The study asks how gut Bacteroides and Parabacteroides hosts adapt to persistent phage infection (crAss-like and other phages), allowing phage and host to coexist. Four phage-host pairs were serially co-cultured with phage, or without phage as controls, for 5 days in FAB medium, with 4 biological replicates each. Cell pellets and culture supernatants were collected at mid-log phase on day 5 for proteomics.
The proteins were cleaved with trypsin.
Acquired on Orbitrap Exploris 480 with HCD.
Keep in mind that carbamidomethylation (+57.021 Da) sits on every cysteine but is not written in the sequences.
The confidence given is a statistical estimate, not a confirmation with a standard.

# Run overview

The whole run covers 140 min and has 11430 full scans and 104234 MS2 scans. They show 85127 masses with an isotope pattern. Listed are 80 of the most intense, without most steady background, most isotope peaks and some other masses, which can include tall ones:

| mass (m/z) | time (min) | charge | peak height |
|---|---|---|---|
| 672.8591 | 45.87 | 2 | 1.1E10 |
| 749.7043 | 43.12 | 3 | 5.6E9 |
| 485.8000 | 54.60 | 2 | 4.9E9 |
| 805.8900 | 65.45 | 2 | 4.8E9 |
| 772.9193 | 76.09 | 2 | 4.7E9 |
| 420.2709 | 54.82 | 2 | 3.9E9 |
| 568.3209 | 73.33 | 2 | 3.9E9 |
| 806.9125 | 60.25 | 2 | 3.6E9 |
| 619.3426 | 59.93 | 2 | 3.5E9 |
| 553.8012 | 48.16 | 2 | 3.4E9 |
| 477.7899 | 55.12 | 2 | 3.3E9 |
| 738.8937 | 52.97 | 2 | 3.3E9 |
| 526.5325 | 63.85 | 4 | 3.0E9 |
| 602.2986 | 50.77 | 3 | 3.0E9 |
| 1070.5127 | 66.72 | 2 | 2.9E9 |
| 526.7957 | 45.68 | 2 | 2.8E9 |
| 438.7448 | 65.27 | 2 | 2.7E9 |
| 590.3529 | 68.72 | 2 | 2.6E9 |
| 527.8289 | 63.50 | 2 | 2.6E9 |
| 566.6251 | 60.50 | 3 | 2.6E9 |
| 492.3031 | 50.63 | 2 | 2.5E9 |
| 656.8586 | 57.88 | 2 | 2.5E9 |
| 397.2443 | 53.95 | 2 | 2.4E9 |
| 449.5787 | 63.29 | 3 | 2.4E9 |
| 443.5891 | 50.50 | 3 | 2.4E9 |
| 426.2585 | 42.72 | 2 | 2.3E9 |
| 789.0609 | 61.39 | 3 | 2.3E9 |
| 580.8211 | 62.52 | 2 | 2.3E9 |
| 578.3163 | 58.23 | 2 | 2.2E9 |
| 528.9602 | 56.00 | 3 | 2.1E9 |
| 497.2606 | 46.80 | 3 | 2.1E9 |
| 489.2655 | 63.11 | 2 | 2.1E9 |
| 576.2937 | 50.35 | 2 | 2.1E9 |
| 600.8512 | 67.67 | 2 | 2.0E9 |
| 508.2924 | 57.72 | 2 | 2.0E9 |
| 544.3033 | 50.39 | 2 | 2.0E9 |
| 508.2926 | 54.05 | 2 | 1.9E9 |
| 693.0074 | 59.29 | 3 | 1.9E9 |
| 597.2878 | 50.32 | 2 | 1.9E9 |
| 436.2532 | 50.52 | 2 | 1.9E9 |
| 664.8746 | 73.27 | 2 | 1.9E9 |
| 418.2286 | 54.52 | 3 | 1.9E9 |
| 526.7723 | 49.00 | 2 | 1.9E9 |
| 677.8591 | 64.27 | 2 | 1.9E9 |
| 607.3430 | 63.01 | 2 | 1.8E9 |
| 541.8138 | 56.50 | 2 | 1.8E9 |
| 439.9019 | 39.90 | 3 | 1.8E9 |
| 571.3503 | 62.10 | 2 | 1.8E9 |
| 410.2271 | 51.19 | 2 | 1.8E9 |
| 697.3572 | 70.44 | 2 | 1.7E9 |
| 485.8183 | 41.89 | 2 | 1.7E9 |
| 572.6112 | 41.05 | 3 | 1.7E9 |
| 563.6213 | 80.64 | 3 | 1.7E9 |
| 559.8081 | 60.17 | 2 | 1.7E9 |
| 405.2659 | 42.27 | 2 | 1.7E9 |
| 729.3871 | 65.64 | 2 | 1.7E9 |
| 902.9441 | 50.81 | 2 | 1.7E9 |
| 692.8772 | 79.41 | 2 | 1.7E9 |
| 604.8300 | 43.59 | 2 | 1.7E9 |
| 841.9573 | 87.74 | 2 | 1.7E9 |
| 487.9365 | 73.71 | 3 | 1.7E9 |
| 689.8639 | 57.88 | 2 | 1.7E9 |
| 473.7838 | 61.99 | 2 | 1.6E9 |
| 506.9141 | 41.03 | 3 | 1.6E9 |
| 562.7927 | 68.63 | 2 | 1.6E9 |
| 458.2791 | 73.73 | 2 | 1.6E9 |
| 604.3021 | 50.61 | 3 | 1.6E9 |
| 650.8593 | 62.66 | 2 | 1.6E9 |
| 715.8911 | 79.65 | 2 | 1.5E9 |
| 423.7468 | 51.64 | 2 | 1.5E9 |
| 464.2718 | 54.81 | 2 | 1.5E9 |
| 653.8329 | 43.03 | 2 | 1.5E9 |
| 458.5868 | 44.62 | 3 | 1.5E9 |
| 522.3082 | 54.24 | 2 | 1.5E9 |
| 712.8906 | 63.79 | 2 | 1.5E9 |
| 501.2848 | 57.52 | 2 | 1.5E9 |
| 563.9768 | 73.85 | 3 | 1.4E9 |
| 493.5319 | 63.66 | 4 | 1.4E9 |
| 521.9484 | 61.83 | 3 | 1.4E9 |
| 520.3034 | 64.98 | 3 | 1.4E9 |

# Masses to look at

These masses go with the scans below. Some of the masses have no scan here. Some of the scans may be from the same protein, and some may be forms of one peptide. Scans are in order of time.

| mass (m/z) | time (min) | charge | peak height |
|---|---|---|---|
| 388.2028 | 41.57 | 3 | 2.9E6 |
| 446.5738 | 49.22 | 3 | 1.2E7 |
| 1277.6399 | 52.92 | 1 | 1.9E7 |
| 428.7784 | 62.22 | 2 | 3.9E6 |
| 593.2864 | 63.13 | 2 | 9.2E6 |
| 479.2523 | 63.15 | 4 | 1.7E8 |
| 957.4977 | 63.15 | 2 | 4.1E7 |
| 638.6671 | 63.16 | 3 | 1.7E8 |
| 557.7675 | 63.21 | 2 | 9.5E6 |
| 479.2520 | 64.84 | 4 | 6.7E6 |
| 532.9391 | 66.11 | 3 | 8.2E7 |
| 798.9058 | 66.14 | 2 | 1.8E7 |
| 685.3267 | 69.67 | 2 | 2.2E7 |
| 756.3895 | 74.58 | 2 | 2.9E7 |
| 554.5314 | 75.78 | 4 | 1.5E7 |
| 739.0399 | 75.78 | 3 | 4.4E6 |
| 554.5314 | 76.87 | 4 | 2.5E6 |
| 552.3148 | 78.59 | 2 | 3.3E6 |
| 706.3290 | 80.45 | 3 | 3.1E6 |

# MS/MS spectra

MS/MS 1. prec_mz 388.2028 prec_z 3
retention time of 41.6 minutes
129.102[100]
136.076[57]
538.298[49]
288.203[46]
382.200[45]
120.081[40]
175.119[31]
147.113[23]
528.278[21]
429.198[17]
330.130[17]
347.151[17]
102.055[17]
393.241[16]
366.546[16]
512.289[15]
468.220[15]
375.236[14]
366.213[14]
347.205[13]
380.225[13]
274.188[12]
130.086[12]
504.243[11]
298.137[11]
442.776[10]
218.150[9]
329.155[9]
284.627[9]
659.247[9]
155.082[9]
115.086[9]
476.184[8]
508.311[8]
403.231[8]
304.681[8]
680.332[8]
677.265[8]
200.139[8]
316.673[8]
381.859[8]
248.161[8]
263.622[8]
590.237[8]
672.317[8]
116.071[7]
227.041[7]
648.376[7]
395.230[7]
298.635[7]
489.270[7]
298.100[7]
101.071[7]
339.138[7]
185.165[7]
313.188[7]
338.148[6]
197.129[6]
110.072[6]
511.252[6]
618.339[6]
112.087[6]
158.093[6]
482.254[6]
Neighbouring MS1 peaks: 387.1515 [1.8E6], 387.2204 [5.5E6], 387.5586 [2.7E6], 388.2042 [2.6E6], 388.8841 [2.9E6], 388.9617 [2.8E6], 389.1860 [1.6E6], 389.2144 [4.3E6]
Top candidate: QAERFGADLR (prob. 0.65); else other (prob. 0.35)
From: Thioredoxin reductase (BILFYP9_03407, A0A6N2WF60, Bacteroides intestinalis), if the peptide is right
Peaks accounted for:
101.071 → a1
102.055 → E immonium
112.087 → R-NH3 immonium
120.081 → F immonium
158.093 → y1-NH3
175.119 → y1
288.203 → y2
382.200 → precursor-H2O^3
403.231 → y3
429.198 → b8-H2O^2
468.220 → b4-NH3
482.254 → y8^2
672.317 → b6-NH3

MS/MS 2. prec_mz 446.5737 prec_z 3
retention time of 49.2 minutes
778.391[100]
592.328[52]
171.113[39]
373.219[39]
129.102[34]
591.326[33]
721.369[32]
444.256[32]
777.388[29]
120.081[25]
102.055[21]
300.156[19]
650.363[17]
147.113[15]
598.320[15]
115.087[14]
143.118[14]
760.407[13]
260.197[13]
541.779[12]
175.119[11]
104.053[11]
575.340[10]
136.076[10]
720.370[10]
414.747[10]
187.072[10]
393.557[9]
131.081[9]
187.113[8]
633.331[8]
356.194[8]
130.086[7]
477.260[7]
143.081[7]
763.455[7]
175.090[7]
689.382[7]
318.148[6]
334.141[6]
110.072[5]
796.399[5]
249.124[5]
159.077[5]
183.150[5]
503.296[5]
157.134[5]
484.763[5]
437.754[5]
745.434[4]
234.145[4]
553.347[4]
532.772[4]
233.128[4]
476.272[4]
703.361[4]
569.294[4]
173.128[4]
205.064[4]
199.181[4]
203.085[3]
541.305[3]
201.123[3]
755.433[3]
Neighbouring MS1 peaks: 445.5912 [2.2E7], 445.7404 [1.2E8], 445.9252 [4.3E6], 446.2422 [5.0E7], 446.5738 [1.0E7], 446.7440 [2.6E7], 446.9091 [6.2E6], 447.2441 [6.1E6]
Top candidate: AALEAERYLSSK (prob. 0.90)
From: Thioredoxin reductase (BILFYP9_03407, A0A6N2WF60, Bacteroides intestinalis)
Peaks accounted for:
102.055 → E immonium
115.087 → a2
129.102 → y1-H2O
130.086 → y1-NH3
136.076 → Y immonium
143.081 → b2
147.113 → y1
234.145 → y2
477.260 → y8^2
532.772 → y9-H2O^2
541.779 → y9^2
598.320 → y10^2

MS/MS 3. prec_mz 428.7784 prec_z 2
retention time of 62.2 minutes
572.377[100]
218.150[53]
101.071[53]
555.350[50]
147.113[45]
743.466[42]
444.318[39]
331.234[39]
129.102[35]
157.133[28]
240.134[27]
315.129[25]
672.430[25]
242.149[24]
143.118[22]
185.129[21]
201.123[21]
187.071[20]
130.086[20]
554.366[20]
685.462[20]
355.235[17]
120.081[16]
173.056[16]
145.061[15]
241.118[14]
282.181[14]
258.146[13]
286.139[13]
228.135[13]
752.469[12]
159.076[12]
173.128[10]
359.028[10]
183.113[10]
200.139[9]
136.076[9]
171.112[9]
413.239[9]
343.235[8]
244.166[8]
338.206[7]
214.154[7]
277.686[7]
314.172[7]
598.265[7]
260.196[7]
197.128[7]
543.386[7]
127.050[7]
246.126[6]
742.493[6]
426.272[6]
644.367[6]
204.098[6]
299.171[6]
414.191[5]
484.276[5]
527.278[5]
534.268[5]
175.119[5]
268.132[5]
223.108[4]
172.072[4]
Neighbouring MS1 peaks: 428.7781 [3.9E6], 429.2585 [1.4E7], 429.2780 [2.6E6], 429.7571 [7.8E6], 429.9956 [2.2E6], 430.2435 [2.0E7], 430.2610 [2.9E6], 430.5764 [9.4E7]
Top candidate: IAELVAIK (prob. 0.85); else other (prob. 0.15)
From: Peptidase T (pepT, A0A412YI18, Bacteroides intestinalis)
Peaks accounted for:
129.102 → y1-H2O
130.086 → y1-NH3
147.113 → y1
157.133 → a2
185.129 → b2
260.196 → y2
314.172 → b3
331.234 → y3
413.239 → int(AELV)
543.386 → y5
672.430 → y6
743.466 → y7
Probably co-isolated: DGIQLIAK/2 at m/z 429.26, with b2 173.056, y2 218.150, b3 286.139, y4 444.318, b5 527.278, y5 572.377, y6 685.462

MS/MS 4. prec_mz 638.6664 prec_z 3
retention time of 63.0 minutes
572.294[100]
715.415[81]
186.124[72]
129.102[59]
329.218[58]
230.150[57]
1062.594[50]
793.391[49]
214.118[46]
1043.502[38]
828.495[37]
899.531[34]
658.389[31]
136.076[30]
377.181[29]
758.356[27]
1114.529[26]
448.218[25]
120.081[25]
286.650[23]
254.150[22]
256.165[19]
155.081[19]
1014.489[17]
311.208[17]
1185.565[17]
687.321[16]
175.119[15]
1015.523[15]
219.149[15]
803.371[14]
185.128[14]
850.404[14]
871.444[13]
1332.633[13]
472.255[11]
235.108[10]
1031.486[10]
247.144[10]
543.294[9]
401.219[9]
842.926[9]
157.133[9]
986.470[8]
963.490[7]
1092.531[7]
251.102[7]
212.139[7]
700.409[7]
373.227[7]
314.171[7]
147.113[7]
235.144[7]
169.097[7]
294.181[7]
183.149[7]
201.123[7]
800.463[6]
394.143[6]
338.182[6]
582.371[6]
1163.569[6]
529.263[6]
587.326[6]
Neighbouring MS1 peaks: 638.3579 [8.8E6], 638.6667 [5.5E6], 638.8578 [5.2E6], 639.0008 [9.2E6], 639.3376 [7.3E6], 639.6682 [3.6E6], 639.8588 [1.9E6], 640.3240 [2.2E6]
Top candidate: TKVPGVFAAGDIADPHYR (prob. 0.99)
From: Thioredoxin reductase (BILFYP9_03407, A0A6N2WF60, Bacteroides intestinalis)
Peaks accounted for:
120.081 → F immonium
136.076 → Y immonium
155.081 → int(PG)
157.133 → int(IA-CO)
175.119 → y1
185.128 → int(IA)
212.139 → b2-H2O
219.149 → int(VF-CO)
230.150 → b2
247.144 → int(VF)
254.150 → int(VPG)
286.650 → y4^2
311.208 → b3-H2O
329.218 → b3
338.182 → y2
401.219 → int(PGVF)
472.255 → int(PGVFA)
529.263 → y15^3
543.294 → int(PGVFAA)
572.294 → y4
687.321 → y5
758.356 → y6
793.391 → y15^2
800.463 → b8
842.926 → y16^2
871.444 → y7
986.470 → y8
1114.529 → y10
1185.565 → y11
1332.633 → y12
Probably co-isolated: NVYAIGPTATIR/2 at m/z 638.36, with b2 214.118, b3 377.181, b4 448.218, y6 658.389, y8 828.495, y9 899.531, y10 1062.594

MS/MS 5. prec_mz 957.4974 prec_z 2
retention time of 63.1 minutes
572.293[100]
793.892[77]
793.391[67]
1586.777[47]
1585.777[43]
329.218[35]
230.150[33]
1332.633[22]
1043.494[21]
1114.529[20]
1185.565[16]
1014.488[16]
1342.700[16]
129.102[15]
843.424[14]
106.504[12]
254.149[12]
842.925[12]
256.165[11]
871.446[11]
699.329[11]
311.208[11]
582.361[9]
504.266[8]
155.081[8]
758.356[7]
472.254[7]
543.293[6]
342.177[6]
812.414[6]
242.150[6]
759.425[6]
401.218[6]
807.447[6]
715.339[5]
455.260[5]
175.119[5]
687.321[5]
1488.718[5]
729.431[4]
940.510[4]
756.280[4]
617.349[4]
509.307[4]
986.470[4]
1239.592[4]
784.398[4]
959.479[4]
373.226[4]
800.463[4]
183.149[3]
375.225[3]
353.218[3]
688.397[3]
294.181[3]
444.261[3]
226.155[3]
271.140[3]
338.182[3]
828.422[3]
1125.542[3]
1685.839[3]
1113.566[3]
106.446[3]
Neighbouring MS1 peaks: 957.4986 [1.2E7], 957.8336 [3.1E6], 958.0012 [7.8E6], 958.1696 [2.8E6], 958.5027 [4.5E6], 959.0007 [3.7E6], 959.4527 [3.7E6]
The same neutral mass as scan 4, at another charge and at about the same time. Recurring here: that scan's y6, y7, y8, y10, y11, y12, y15^2 and y16^2.
Top candidate: TKVPGVFAAGDIADPHYR (prob. 0.99)
From: Thioredoxin reductase (BILFYP9_03407, A0A6N2WF60, Bacteroides intestinalis)
Peaks accounted for:
155.081 → int(PG)
175.119 → y1
230.150 → b2
254.149 → int(VPG)
311.208 → b3-H2O
329.218 → b3
338.182 → y2
353.218 → int(VPGV)
401.218 → int(PGVF)
472.254 → int(PGVFA)
543.293 → int(PGVFAA)
572.293 → y4
582.361 → b6
687.321 → y5
729.431 → b7
758.356 → y6
793.391 → y15^2
793.892 → y15^2 iso1
800.463 → b8
842.925 → y16^2
843.424 → y16^2 iso1
871.446 → y7
986.470 → y8
1043.494 → y9
1114.529 → y10
1185.565 → y11
1332.633 → y12
1342.700 → b14
1488.718 → y14
1585.777 → y15
1586.777 → y15 iso1

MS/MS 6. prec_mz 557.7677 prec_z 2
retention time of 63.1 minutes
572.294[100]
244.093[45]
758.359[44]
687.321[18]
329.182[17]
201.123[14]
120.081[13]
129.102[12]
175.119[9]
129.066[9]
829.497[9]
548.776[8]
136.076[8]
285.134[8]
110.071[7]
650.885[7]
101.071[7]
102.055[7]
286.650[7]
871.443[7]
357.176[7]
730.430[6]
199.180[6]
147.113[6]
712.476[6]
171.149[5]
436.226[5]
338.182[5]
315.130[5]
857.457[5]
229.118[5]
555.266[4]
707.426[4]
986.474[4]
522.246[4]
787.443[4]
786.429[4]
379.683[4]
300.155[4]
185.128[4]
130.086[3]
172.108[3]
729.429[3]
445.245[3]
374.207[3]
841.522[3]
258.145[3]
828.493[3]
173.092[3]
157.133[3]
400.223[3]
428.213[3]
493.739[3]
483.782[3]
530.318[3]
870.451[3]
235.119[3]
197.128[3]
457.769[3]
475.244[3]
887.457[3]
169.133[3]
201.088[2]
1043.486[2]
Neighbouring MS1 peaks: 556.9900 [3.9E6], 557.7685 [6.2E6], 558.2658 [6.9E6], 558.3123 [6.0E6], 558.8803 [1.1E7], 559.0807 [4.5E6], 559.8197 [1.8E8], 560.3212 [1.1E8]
Relative to scan 4, the neutral mass is about 799.46 Da lighter. Recurring here: scan 4's y1, y2, y4, y5, y6, y7 and y8.
Top candidate: AGDIADPHYR (prob. 0.99)
From: Thioredoxin reductase (BILFYP9_03407, A0A6N2WF60, Bacteroides intestinalis)
Peaks accounted for:
101.071 → a2
110.071 → H immonium
129.066 → b2
136.076 → Y immonium
157.133 → int(IA-CO)
175.119 → y1
185.128 → int(IA)
201.123 → int(DI-CO)
229.118 → int(DI)
235.119 → int(PH)
244.093 → b3
300.155 → int(DIA)
329.182 → a4
338.182 → y2
357.176 → b4
379.683 → y6^2
428.213 → b5
436.226 → y7^2
475.244 → y3
493.739 → y8^2
522.246 → y9^2
555.266 → y4-NH3
572.294 → y4
687.321 → y5
758.359 → y6
871.443 → y7
986.474 → y8
1043.486 → y9

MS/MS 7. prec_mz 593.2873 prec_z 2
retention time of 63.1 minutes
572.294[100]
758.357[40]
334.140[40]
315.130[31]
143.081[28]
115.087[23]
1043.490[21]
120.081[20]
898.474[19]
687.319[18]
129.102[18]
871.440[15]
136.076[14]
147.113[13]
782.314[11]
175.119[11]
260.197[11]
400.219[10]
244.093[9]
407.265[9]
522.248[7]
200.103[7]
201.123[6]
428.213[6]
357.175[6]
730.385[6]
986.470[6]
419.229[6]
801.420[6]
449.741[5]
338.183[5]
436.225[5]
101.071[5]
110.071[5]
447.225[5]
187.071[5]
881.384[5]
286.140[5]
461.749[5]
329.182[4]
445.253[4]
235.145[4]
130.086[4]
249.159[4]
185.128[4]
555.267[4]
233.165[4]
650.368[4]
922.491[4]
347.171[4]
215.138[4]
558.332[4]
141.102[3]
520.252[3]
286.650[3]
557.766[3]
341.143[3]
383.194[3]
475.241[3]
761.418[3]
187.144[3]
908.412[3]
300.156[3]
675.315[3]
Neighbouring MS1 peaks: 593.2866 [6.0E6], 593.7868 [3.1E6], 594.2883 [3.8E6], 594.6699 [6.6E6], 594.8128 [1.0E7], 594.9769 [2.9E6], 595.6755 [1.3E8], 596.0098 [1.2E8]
Against scan 6, the neutral mass is about 71.04 Da heavier. Shared peaks include scan 6's y4, y5, y6, y7, y7^2, y8, y9 and y9^2. Shifted by that mass: scan 6's b2 to 200.103 (b3 here), b3 to 315.130 (b4 here), b4 to 428.213 (b5 here).
Top candidate: AAGDIADPHYR (prob. 0.99)
From: Thioredoxin reductase (BILFYP9_03407, A0A6N2WF60, Bacteroides intestinalis)
Peaks accounted for:
110.071 → H immonium
115.087 → a2
136.076 → Y immonium
143.081 → b2
175.119 → y1
185.128 → int(IA)
187.071 → int(AD)
200.103 → b3
244.093 → int(AGD)
286.140 → int(GDI)
300.156 → int(DIA)
315.130 → b4
338.183 → y2
357.175 → int(AGDI)
400.219 → a5
428.213 → b5
436.225 → y7^2
475.241 → y3
522.248 → y9^2
555.267 → y4-NH3
557.766 → y10^2
572.294 → y4
687.319 → y5
758.357 → y6
871.440 → y7
986.470 → y8
1043.490 → y9

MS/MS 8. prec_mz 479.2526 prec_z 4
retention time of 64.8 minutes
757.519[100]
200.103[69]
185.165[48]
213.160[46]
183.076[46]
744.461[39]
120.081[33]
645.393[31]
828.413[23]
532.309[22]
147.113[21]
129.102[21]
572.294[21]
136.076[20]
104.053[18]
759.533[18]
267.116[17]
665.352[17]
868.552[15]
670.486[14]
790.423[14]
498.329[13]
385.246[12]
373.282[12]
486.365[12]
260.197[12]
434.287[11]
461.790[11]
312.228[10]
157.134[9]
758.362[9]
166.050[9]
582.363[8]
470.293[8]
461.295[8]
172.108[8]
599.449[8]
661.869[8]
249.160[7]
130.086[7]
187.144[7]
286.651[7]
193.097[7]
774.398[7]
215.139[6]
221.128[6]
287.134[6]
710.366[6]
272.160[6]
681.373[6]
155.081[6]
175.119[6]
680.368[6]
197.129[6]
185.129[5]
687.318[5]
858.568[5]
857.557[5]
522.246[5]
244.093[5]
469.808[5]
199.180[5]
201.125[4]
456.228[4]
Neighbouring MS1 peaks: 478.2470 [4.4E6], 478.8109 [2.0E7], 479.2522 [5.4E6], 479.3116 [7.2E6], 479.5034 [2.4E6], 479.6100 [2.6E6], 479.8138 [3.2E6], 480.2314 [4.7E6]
The same neutral mass as scan 5, in a different charge state, but 2 min later. Shared peaks include scan 5's b6, y1, y4, y5 and y6.
Top candidate: TKVPGVFAAGDIADPHYR (prob. 0.90)
From: Thioredoxin reductase (BILFYP9_03407, A0A6N2WF60, Bacteroides intestinalis)
Peaks accounted for:
120.081 → F immonium
136.076 → Y immonium
175.119 → y1
286.651 → y4^2
522.246 → y9^2
572.294 → y4
582.363 → b6
687.318 → y5
758.362 → y6
Probably co-isolated: VLVLGSGALK/2 at m/z 478.81, with y1 147.113, b2 213.160, y2 260.197, b3 312.228, y6 532.309, y7 645.393, y8 744.461

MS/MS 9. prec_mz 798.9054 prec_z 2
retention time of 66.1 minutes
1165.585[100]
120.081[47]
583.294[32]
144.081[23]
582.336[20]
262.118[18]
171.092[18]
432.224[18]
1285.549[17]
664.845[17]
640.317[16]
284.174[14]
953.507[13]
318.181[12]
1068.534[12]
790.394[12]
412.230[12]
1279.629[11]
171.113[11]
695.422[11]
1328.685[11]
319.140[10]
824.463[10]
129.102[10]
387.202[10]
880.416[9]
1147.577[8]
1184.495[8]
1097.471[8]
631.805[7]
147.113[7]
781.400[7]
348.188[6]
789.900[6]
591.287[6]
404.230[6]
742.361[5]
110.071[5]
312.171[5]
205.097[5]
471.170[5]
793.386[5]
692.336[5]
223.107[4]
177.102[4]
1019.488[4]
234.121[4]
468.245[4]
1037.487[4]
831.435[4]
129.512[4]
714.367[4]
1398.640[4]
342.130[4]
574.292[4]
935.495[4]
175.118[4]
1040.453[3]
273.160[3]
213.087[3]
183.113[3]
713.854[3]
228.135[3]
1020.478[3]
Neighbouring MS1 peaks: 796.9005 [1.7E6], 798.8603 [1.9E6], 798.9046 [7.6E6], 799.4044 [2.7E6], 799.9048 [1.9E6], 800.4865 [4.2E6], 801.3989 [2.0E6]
Top candidate: IGFNPDEEIGLGAHK (prob. 0.99)
From: Peptidase T (pepT, A0A412YI18, Bacteroides intestinalis)
Peaks accounted for:
110.071 → H immonium
120.081 → F immonium
129.102 → y1-H2O
147.113 → y1
171.113 → b2
177.102 → int(GF-CO)
205.097 → int(GF)
213.087 → int(PD)
228.135 → int(GLG)
262.118 → int(FN)
284.174 → y2
318.181 → b3
319.140 → int(GFN)
342.130 → int(PDE)
404.230 → a4
412.230 → y4
432.224 → b4
471.170 → int(PDEE)
574.292 → y11-H2O^2
582.336 → y6
583.294 → y11^2
631.805 → y12-NH3^2
640.317 → y12^2
695.422 → y7
713.854 → y13^2
742.361 → y14^2
789.900 → precursor-H2O^2
790.394 → precursor-NH3^2
824.463 → y8
935.495 → y9-H2O
953.507 → y9
1068.534 → y10
1147.577 → y11-H2O
1165.585 → y11
1279.629 → y12

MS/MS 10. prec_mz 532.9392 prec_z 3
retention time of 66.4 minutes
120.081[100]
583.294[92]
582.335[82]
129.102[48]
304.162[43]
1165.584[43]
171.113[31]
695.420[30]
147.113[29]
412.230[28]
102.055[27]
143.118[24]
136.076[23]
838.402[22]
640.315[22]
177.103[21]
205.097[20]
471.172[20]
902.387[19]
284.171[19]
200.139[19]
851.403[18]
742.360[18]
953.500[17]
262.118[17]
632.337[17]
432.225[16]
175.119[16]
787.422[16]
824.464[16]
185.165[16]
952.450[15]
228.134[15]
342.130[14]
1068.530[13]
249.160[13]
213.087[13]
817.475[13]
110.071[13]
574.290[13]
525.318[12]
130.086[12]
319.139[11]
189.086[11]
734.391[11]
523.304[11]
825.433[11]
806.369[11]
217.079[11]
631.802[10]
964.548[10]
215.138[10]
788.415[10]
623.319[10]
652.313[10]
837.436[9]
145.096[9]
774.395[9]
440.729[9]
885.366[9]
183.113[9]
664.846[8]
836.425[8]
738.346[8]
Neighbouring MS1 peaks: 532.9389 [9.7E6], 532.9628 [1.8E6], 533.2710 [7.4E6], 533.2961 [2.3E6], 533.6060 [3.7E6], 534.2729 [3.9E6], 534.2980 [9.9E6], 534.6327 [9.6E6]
Same neutral mass as scan 9, in a different charge state and at about the same time. Recurring here: scan 9's y7, y8, y9, y10, y11, y11^2, y12^2 and y14^2.
Top candidate: IGFNPDEEIGLGAHK (prob. 0.99)
From: Peptidase T (pepT, A0A412YI18, Bacteroides intestinalis)
Peaks accounted for:
102.055 → E immonium
110.071 → H immonium
120.081 → F immonium
129.102 → y1-H2O
130.086 → y1-NH3
143.118 → a2
147.113 → y1
171.113 → b2
177.103 → int(GF-CO)
205.097 → int(GF)
213.087 → int(PD)
228.134 → int(GLG)
262.118 → int(FN)
284.171 → y2
319.139 → int(GFN)
342.130 → int(PDE)
412.230 → y4
432.225 → b4
471.172 → int(PDEE)
525.318 → y5
574.290 → y11-H2O^2
582.335 → y6
583.294 → y11^2
631.802 → y12-NH3^2
640.315 → y12^2
695.420 → y7
742.360 → y14^2
824.464 → y8
885.366 → b8-NH3
902.387 → b8
953.500 → y9
1068.530 → y10
1165.584 → y11
Probably co-isolated: KFGEGIFGADKVLSK/3 at m/z 532.63, with b6 632.337, y8 817.475, b8 836.425, y9 964.548

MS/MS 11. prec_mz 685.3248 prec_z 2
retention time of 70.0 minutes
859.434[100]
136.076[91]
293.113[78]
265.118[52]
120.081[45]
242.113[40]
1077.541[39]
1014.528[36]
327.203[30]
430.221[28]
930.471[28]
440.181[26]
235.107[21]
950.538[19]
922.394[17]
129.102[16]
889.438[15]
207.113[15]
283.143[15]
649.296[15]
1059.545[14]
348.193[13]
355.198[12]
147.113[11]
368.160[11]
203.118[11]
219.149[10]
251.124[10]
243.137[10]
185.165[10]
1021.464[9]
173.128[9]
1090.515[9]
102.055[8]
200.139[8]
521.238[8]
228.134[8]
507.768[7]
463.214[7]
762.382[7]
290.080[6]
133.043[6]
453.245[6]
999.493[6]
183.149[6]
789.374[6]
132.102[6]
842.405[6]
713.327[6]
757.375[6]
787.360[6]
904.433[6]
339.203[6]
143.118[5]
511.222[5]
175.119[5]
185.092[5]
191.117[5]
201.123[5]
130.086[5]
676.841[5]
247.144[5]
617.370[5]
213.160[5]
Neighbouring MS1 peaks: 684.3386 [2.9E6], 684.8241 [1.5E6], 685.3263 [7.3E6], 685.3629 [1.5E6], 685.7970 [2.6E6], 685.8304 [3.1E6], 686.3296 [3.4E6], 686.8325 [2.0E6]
Top candidate: YEFAPIQNMEK (prob. 0.99)
From: Peptidase T (pepT, A0A412YI18, Bacteroides intestinalis)
Peaks accounted for:
102.055 → E immonium
120.081 → F immonium
129.102 → y1-H2O
130.086 → y1-NH3
136.076 → Y immonium
147.113 → y1
265.118 → a2
293.113 → b2
339.203 → int(PIQ)
430.221 → y7^2
440.181 → b3
453.245 → int(PIQN)
511.222 → b4
521.238 → y4
649.296 → y5
713.327 → int(PIQNME)
762.382 → y6
842.405 → y7-NH3
859.434 → y7
930.471 → y8
1077.541 → y9

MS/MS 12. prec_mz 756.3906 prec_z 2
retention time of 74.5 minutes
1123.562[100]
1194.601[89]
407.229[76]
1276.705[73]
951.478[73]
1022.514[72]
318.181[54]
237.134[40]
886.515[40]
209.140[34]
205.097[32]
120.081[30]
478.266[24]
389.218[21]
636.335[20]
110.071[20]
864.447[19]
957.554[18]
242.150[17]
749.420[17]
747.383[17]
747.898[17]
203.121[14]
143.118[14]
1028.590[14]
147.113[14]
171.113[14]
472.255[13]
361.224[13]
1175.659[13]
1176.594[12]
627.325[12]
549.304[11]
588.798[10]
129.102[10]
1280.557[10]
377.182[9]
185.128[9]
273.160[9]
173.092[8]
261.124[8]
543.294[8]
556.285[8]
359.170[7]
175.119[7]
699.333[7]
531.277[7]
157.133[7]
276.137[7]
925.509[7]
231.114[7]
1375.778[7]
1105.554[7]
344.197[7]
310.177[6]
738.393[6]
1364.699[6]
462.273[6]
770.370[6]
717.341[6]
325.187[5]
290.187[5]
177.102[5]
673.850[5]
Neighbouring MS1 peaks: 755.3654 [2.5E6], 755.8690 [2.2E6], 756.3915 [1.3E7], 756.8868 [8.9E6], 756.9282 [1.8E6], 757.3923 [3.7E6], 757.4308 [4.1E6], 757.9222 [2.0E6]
Top candidate: FGIATASDLSAAPYK (prob. 0.99)
From: Thioredoxin reductase (BILFYP9_03407, A0A6N2WF60, Bacteroides intestinalis)
Peaks accounted for:
120.081 → F immonium
129.102 → y1-H2O
143.118 → int(GI-CO)
147.113 → y1
157.133 → int(IA-CO)
171.113 → int(GI)
173.092 → int(AT)
177.102 → a2
185.128 → int(IA)
205.097 → b2
242.150 → int(GIA)
261.124 → int(PY)
290.187 → a3
310.177 → y2
318.181 → b3
361.224 → a4
389.218 → b4
407.229 → y3
472.255 → b5-H2O
478.266 → y4
543.294 → b6-H2O
549.304 → y5
588.798 → y12-H2O^2
636.335 → y6
673.850 → y14-H2O^2
747.383 → precursor-H2O^2
749.420 → y7
864.447 → y8
951.478 → y9
1022.514 → y10
1105.554 → b12
1123.562 → y11
1176.594 → y12-H2O
1194.601 → y12
1364.699 → y14
Probably co-isolated: HVTFAAPAYVPALR/2 at m/z 756.92, with y1 175.119, b2 237.134, b5 556.285, b6 627.325, y8 886.515, y9 957.554, y10 1028.590, y11 1175.659, y12 1276.705, y13 1375.778

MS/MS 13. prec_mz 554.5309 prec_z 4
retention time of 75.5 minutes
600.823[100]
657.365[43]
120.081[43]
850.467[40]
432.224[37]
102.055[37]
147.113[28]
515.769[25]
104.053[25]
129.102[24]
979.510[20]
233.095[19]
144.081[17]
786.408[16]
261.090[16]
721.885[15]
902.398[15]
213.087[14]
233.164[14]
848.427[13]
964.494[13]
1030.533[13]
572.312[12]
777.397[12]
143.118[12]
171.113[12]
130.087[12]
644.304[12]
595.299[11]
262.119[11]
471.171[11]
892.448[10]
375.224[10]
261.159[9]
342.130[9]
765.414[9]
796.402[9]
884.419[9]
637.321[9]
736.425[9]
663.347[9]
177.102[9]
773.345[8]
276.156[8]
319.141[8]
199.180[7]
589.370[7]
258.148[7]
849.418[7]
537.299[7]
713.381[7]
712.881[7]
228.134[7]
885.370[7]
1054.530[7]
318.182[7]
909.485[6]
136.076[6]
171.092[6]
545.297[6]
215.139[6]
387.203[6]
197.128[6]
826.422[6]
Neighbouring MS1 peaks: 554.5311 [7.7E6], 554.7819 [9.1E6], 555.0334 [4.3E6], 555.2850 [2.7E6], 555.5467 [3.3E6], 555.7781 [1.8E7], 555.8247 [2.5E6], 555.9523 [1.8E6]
Relative to scan 9, this peptide measures about 618.30 Da heavier. The peaks in common include that scan's b2, b3, b4 and y1. Shifted by that mass, divided by the ion's charge: that scan's y4 to 1030.533 (y9 here), y11^2 to 892.448 (y16^2 here).
Top candidate: IGFNPDEEIGLGAHKFDVEK (prob. 0.99)
From: Peptidase T (pepT, A0A412YI18, Bacteroides intestinalis)
Peaks accounted for:
102.055 → E immonium
120.081 → F immonium
129.102 → y1-H2O
130.087 → y1-NH3
143.118 → a2
147.113 → y1
171.113 → b2
213.087 → int(PD)
228.134 → int(GLG)
258.148 → y2-H2O
262.119 → int(FN)
276.156 → y2
318.182 → b3
319.141 → int(GFN)
342.130 → int(PDE)
375.224 → y3
432.224 → b4
471.171 → int(PDEE)
515.769 → y9^2
572.312 → y10^2
595.299 → y16^3
600.823 → y11^2
637.321 → y5
644.304 → b6
657.365 → y12^2
712.881 → y13-H2O^2
713.381 → y13-H2O^2 iso1
721.885 → y13^2
765.414 → y6
773.345 → b7
777.397 → y14-H2O^2
786.408 → y14^2
885.370 → b8-NH3
892.448 → y16^2
1030.533 → y9

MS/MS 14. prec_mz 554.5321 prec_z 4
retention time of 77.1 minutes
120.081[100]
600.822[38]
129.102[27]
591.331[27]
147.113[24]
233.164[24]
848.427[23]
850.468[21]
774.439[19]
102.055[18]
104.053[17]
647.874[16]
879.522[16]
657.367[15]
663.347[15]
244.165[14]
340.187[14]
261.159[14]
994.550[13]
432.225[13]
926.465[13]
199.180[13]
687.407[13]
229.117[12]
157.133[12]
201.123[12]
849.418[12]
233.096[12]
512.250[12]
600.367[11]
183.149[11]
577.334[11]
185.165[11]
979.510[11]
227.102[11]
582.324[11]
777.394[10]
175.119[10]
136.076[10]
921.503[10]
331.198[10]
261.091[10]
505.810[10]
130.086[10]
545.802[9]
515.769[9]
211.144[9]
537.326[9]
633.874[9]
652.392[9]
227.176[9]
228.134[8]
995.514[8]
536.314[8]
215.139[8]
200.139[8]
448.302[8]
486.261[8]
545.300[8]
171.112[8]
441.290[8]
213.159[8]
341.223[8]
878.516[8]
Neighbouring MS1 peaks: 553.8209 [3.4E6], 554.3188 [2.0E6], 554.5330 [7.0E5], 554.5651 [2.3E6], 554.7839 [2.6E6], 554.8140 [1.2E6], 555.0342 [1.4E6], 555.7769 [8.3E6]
The same precursor as scan 13, but 2 min later. The peaks in common include that scan's b2, b4, y1, y9^2, y11^2 and y12^2.
Top candidate: IGFNPDEEIGLGAHKFDVEK (prob. 0.90)
From: Peptidase T (pepT, A0A412YI18, Bacteroides intestinalis)
Peaks accounted for:
102.055 → E immonium
120.081 → F immonium
129.102 → y1-H2O
130.086 → y1-NH3
147.113 → y1
171.112 → b2
228.134 → int(GLG)
432.225 → b4
512.250 → b5-NH3
515.769 → y9^2
600.822 → y11^2
657.367 → y12^2
777.394 → y14-H2O^2

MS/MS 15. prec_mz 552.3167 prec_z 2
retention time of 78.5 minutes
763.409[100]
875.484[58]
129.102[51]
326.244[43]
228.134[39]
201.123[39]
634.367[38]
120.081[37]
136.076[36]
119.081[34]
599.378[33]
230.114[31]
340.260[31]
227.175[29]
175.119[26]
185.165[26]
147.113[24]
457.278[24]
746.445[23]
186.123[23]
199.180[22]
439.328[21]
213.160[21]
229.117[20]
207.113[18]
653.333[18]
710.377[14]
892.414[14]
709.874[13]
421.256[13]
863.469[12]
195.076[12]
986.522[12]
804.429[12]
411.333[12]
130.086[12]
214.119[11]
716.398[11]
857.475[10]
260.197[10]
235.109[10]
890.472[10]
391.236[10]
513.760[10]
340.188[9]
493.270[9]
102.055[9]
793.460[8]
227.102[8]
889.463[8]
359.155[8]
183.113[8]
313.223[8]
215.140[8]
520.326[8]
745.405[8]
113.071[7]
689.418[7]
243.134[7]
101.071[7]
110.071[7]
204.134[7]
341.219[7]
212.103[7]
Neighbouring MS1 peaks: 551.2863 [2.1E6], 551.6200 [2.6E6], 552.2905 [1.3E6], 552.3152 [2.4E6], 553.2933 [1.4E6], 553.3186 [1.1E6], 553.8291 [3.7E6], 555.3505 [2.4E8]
Top candidate: GGLIENVFVR (prob. 0.99)
From: Polygalacturonase (pgl_2, A0A6N2SN14, Bacteroides intestinalis)
Peaks accounted for:
102.055 → E immonium
120.081 → F immonium
175.119 → y1
228.134 → b3
313.223 → a4
341.219 → b4
421.256 → y3
520.326 → y4
634.367 → y5
745.405 → y6-H2O
763.409 → y6

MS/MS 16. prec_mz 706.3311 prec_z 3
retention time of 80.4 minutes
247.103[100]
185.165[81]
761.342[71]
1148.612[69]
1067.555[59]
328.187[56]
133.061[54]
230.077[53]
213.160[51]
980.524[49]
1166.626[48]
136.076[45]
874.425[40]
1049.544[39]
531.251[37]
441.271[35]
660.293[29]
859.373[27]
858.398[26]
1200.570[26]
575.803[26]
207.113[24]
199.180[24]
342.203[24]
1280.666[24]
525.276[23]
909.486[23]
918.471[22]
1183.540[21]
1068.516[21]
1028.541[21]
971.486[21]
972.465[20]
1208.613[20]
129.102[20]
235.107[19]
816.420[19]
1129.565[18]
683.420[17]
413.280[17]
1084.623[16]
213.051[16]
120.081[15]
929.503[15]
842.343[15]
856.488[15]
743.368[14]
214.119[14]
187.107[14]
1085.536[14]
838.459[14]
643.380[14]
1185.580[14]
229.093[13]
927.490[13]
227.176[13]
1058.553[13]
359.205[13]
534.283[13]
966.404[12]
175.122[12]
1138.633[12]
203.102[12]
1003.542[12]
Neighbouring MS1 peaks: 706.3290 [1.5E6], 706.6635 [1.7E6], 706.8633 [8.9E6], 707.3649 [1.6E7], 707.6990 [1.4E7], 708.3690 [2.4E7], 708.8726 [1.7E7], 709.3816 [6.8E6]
Top candidate: AYLDTDETGYIITEGDSPR picked at isotope +1 (prob. 0.90)
From: Thioredoxin reductase (BILFYP9_03407, A0A6N2WF60, Bacteroides intestinalis)
Peaks accounted for:
136.076 → Y immonium
207.113 → a2
235.107 → b2
359.205 → y3
531.251 → y5
660.293 → y6
761.342 → y7
874.425 → y8
966.404 → b9

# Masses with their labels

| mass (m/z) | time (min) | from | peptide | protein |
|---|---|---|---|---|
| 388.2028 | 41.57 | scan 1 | QAERFGADLR (uncertain) | Thioredoxin reductase (A0A6N2WF60), if the peptide is right |
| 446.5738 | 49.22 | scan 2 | AALEAERYLSSK | Thioredoxin reductase (A0A6N2WF60) |
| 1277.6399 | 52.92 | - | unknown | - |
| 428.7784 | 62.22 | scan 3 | IAELVAIK | pepT |
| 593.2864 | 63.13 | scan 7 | AAGDIADPHYR | Thioredoxin reductase (A0A6N2WF60) |
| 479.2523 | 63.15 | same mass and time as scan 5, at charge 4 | TKVPGVFAAGDIADPHYR | Thioredoxin reductase (A0A6N2WF60) |
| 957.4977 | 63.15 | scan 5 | TKVPGVFAAGDIADPHYR | Thioredoxin reductase (A0A6N2WF60) |
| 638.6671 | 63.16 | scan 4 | TKVPGVFAAGDIADPHYR | Thioredoxin reductase (A0A6N2WF60) |
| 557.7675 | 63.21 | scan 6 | AGDIADPHYR | Thioredoxin reductase (A0A6N2WF60) |
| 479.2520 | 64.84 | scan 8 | TKVPGVFAAGDIADPHYR | Thioredoxin reductase (A0A6N2WF60) |
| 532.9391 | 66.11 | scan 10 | IGFNPDEEIGLGAHK | pepT |
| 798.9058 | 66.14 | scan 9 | IGFNPDEEIGLGAHK | pepT |
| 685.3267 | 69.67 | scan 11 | YEFAPIQNMEK | pepT |
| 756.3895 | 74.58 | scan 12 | FGIATASDLSAAPYK | Thioredoxin reductase (A0A6N2WF60) |
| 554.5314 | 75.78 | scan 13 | IGFNPDEEIGLGAHKFDVEK | pepT |
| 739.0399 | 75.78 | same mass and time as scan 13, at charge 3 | IGFNPDEEIGLGAHKFDVEK | pepT |
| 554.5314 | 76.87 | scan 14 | IGFNPDEEIGLGAHKFDVEK | pepT |
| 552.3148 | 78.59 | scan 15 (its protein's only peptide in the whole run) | GGLIENVFVR | Polygalacturonase (A0A6N2SN14) (rests on one peptide) |
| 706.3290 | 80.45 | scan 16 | AYLDTDETGYIITEGDSPR picked at isotope +1 | Thioredoxin reductase (A0A6N2WF60) |

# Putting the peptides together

- Scans 2, 4, 5, 6, 7, 8, 12 and 16: 6 peptides of Thioredoxin reductase (BILFYP9_03407, A0A6N2WF60, Bacteroides intestinalis). These scans cover residues 82-96, 254-290 and 302-313 of its 316 residues. Scan 1 may belong here too.
- Scans 3, 9, 10, 11, 13 and 14: 4 peptides of Peptidase T (pepT, A0A412YI18, Bacteroides intestinalis). These scans cover residues 168-187, 382-392 and 400-407 of its 407 residues.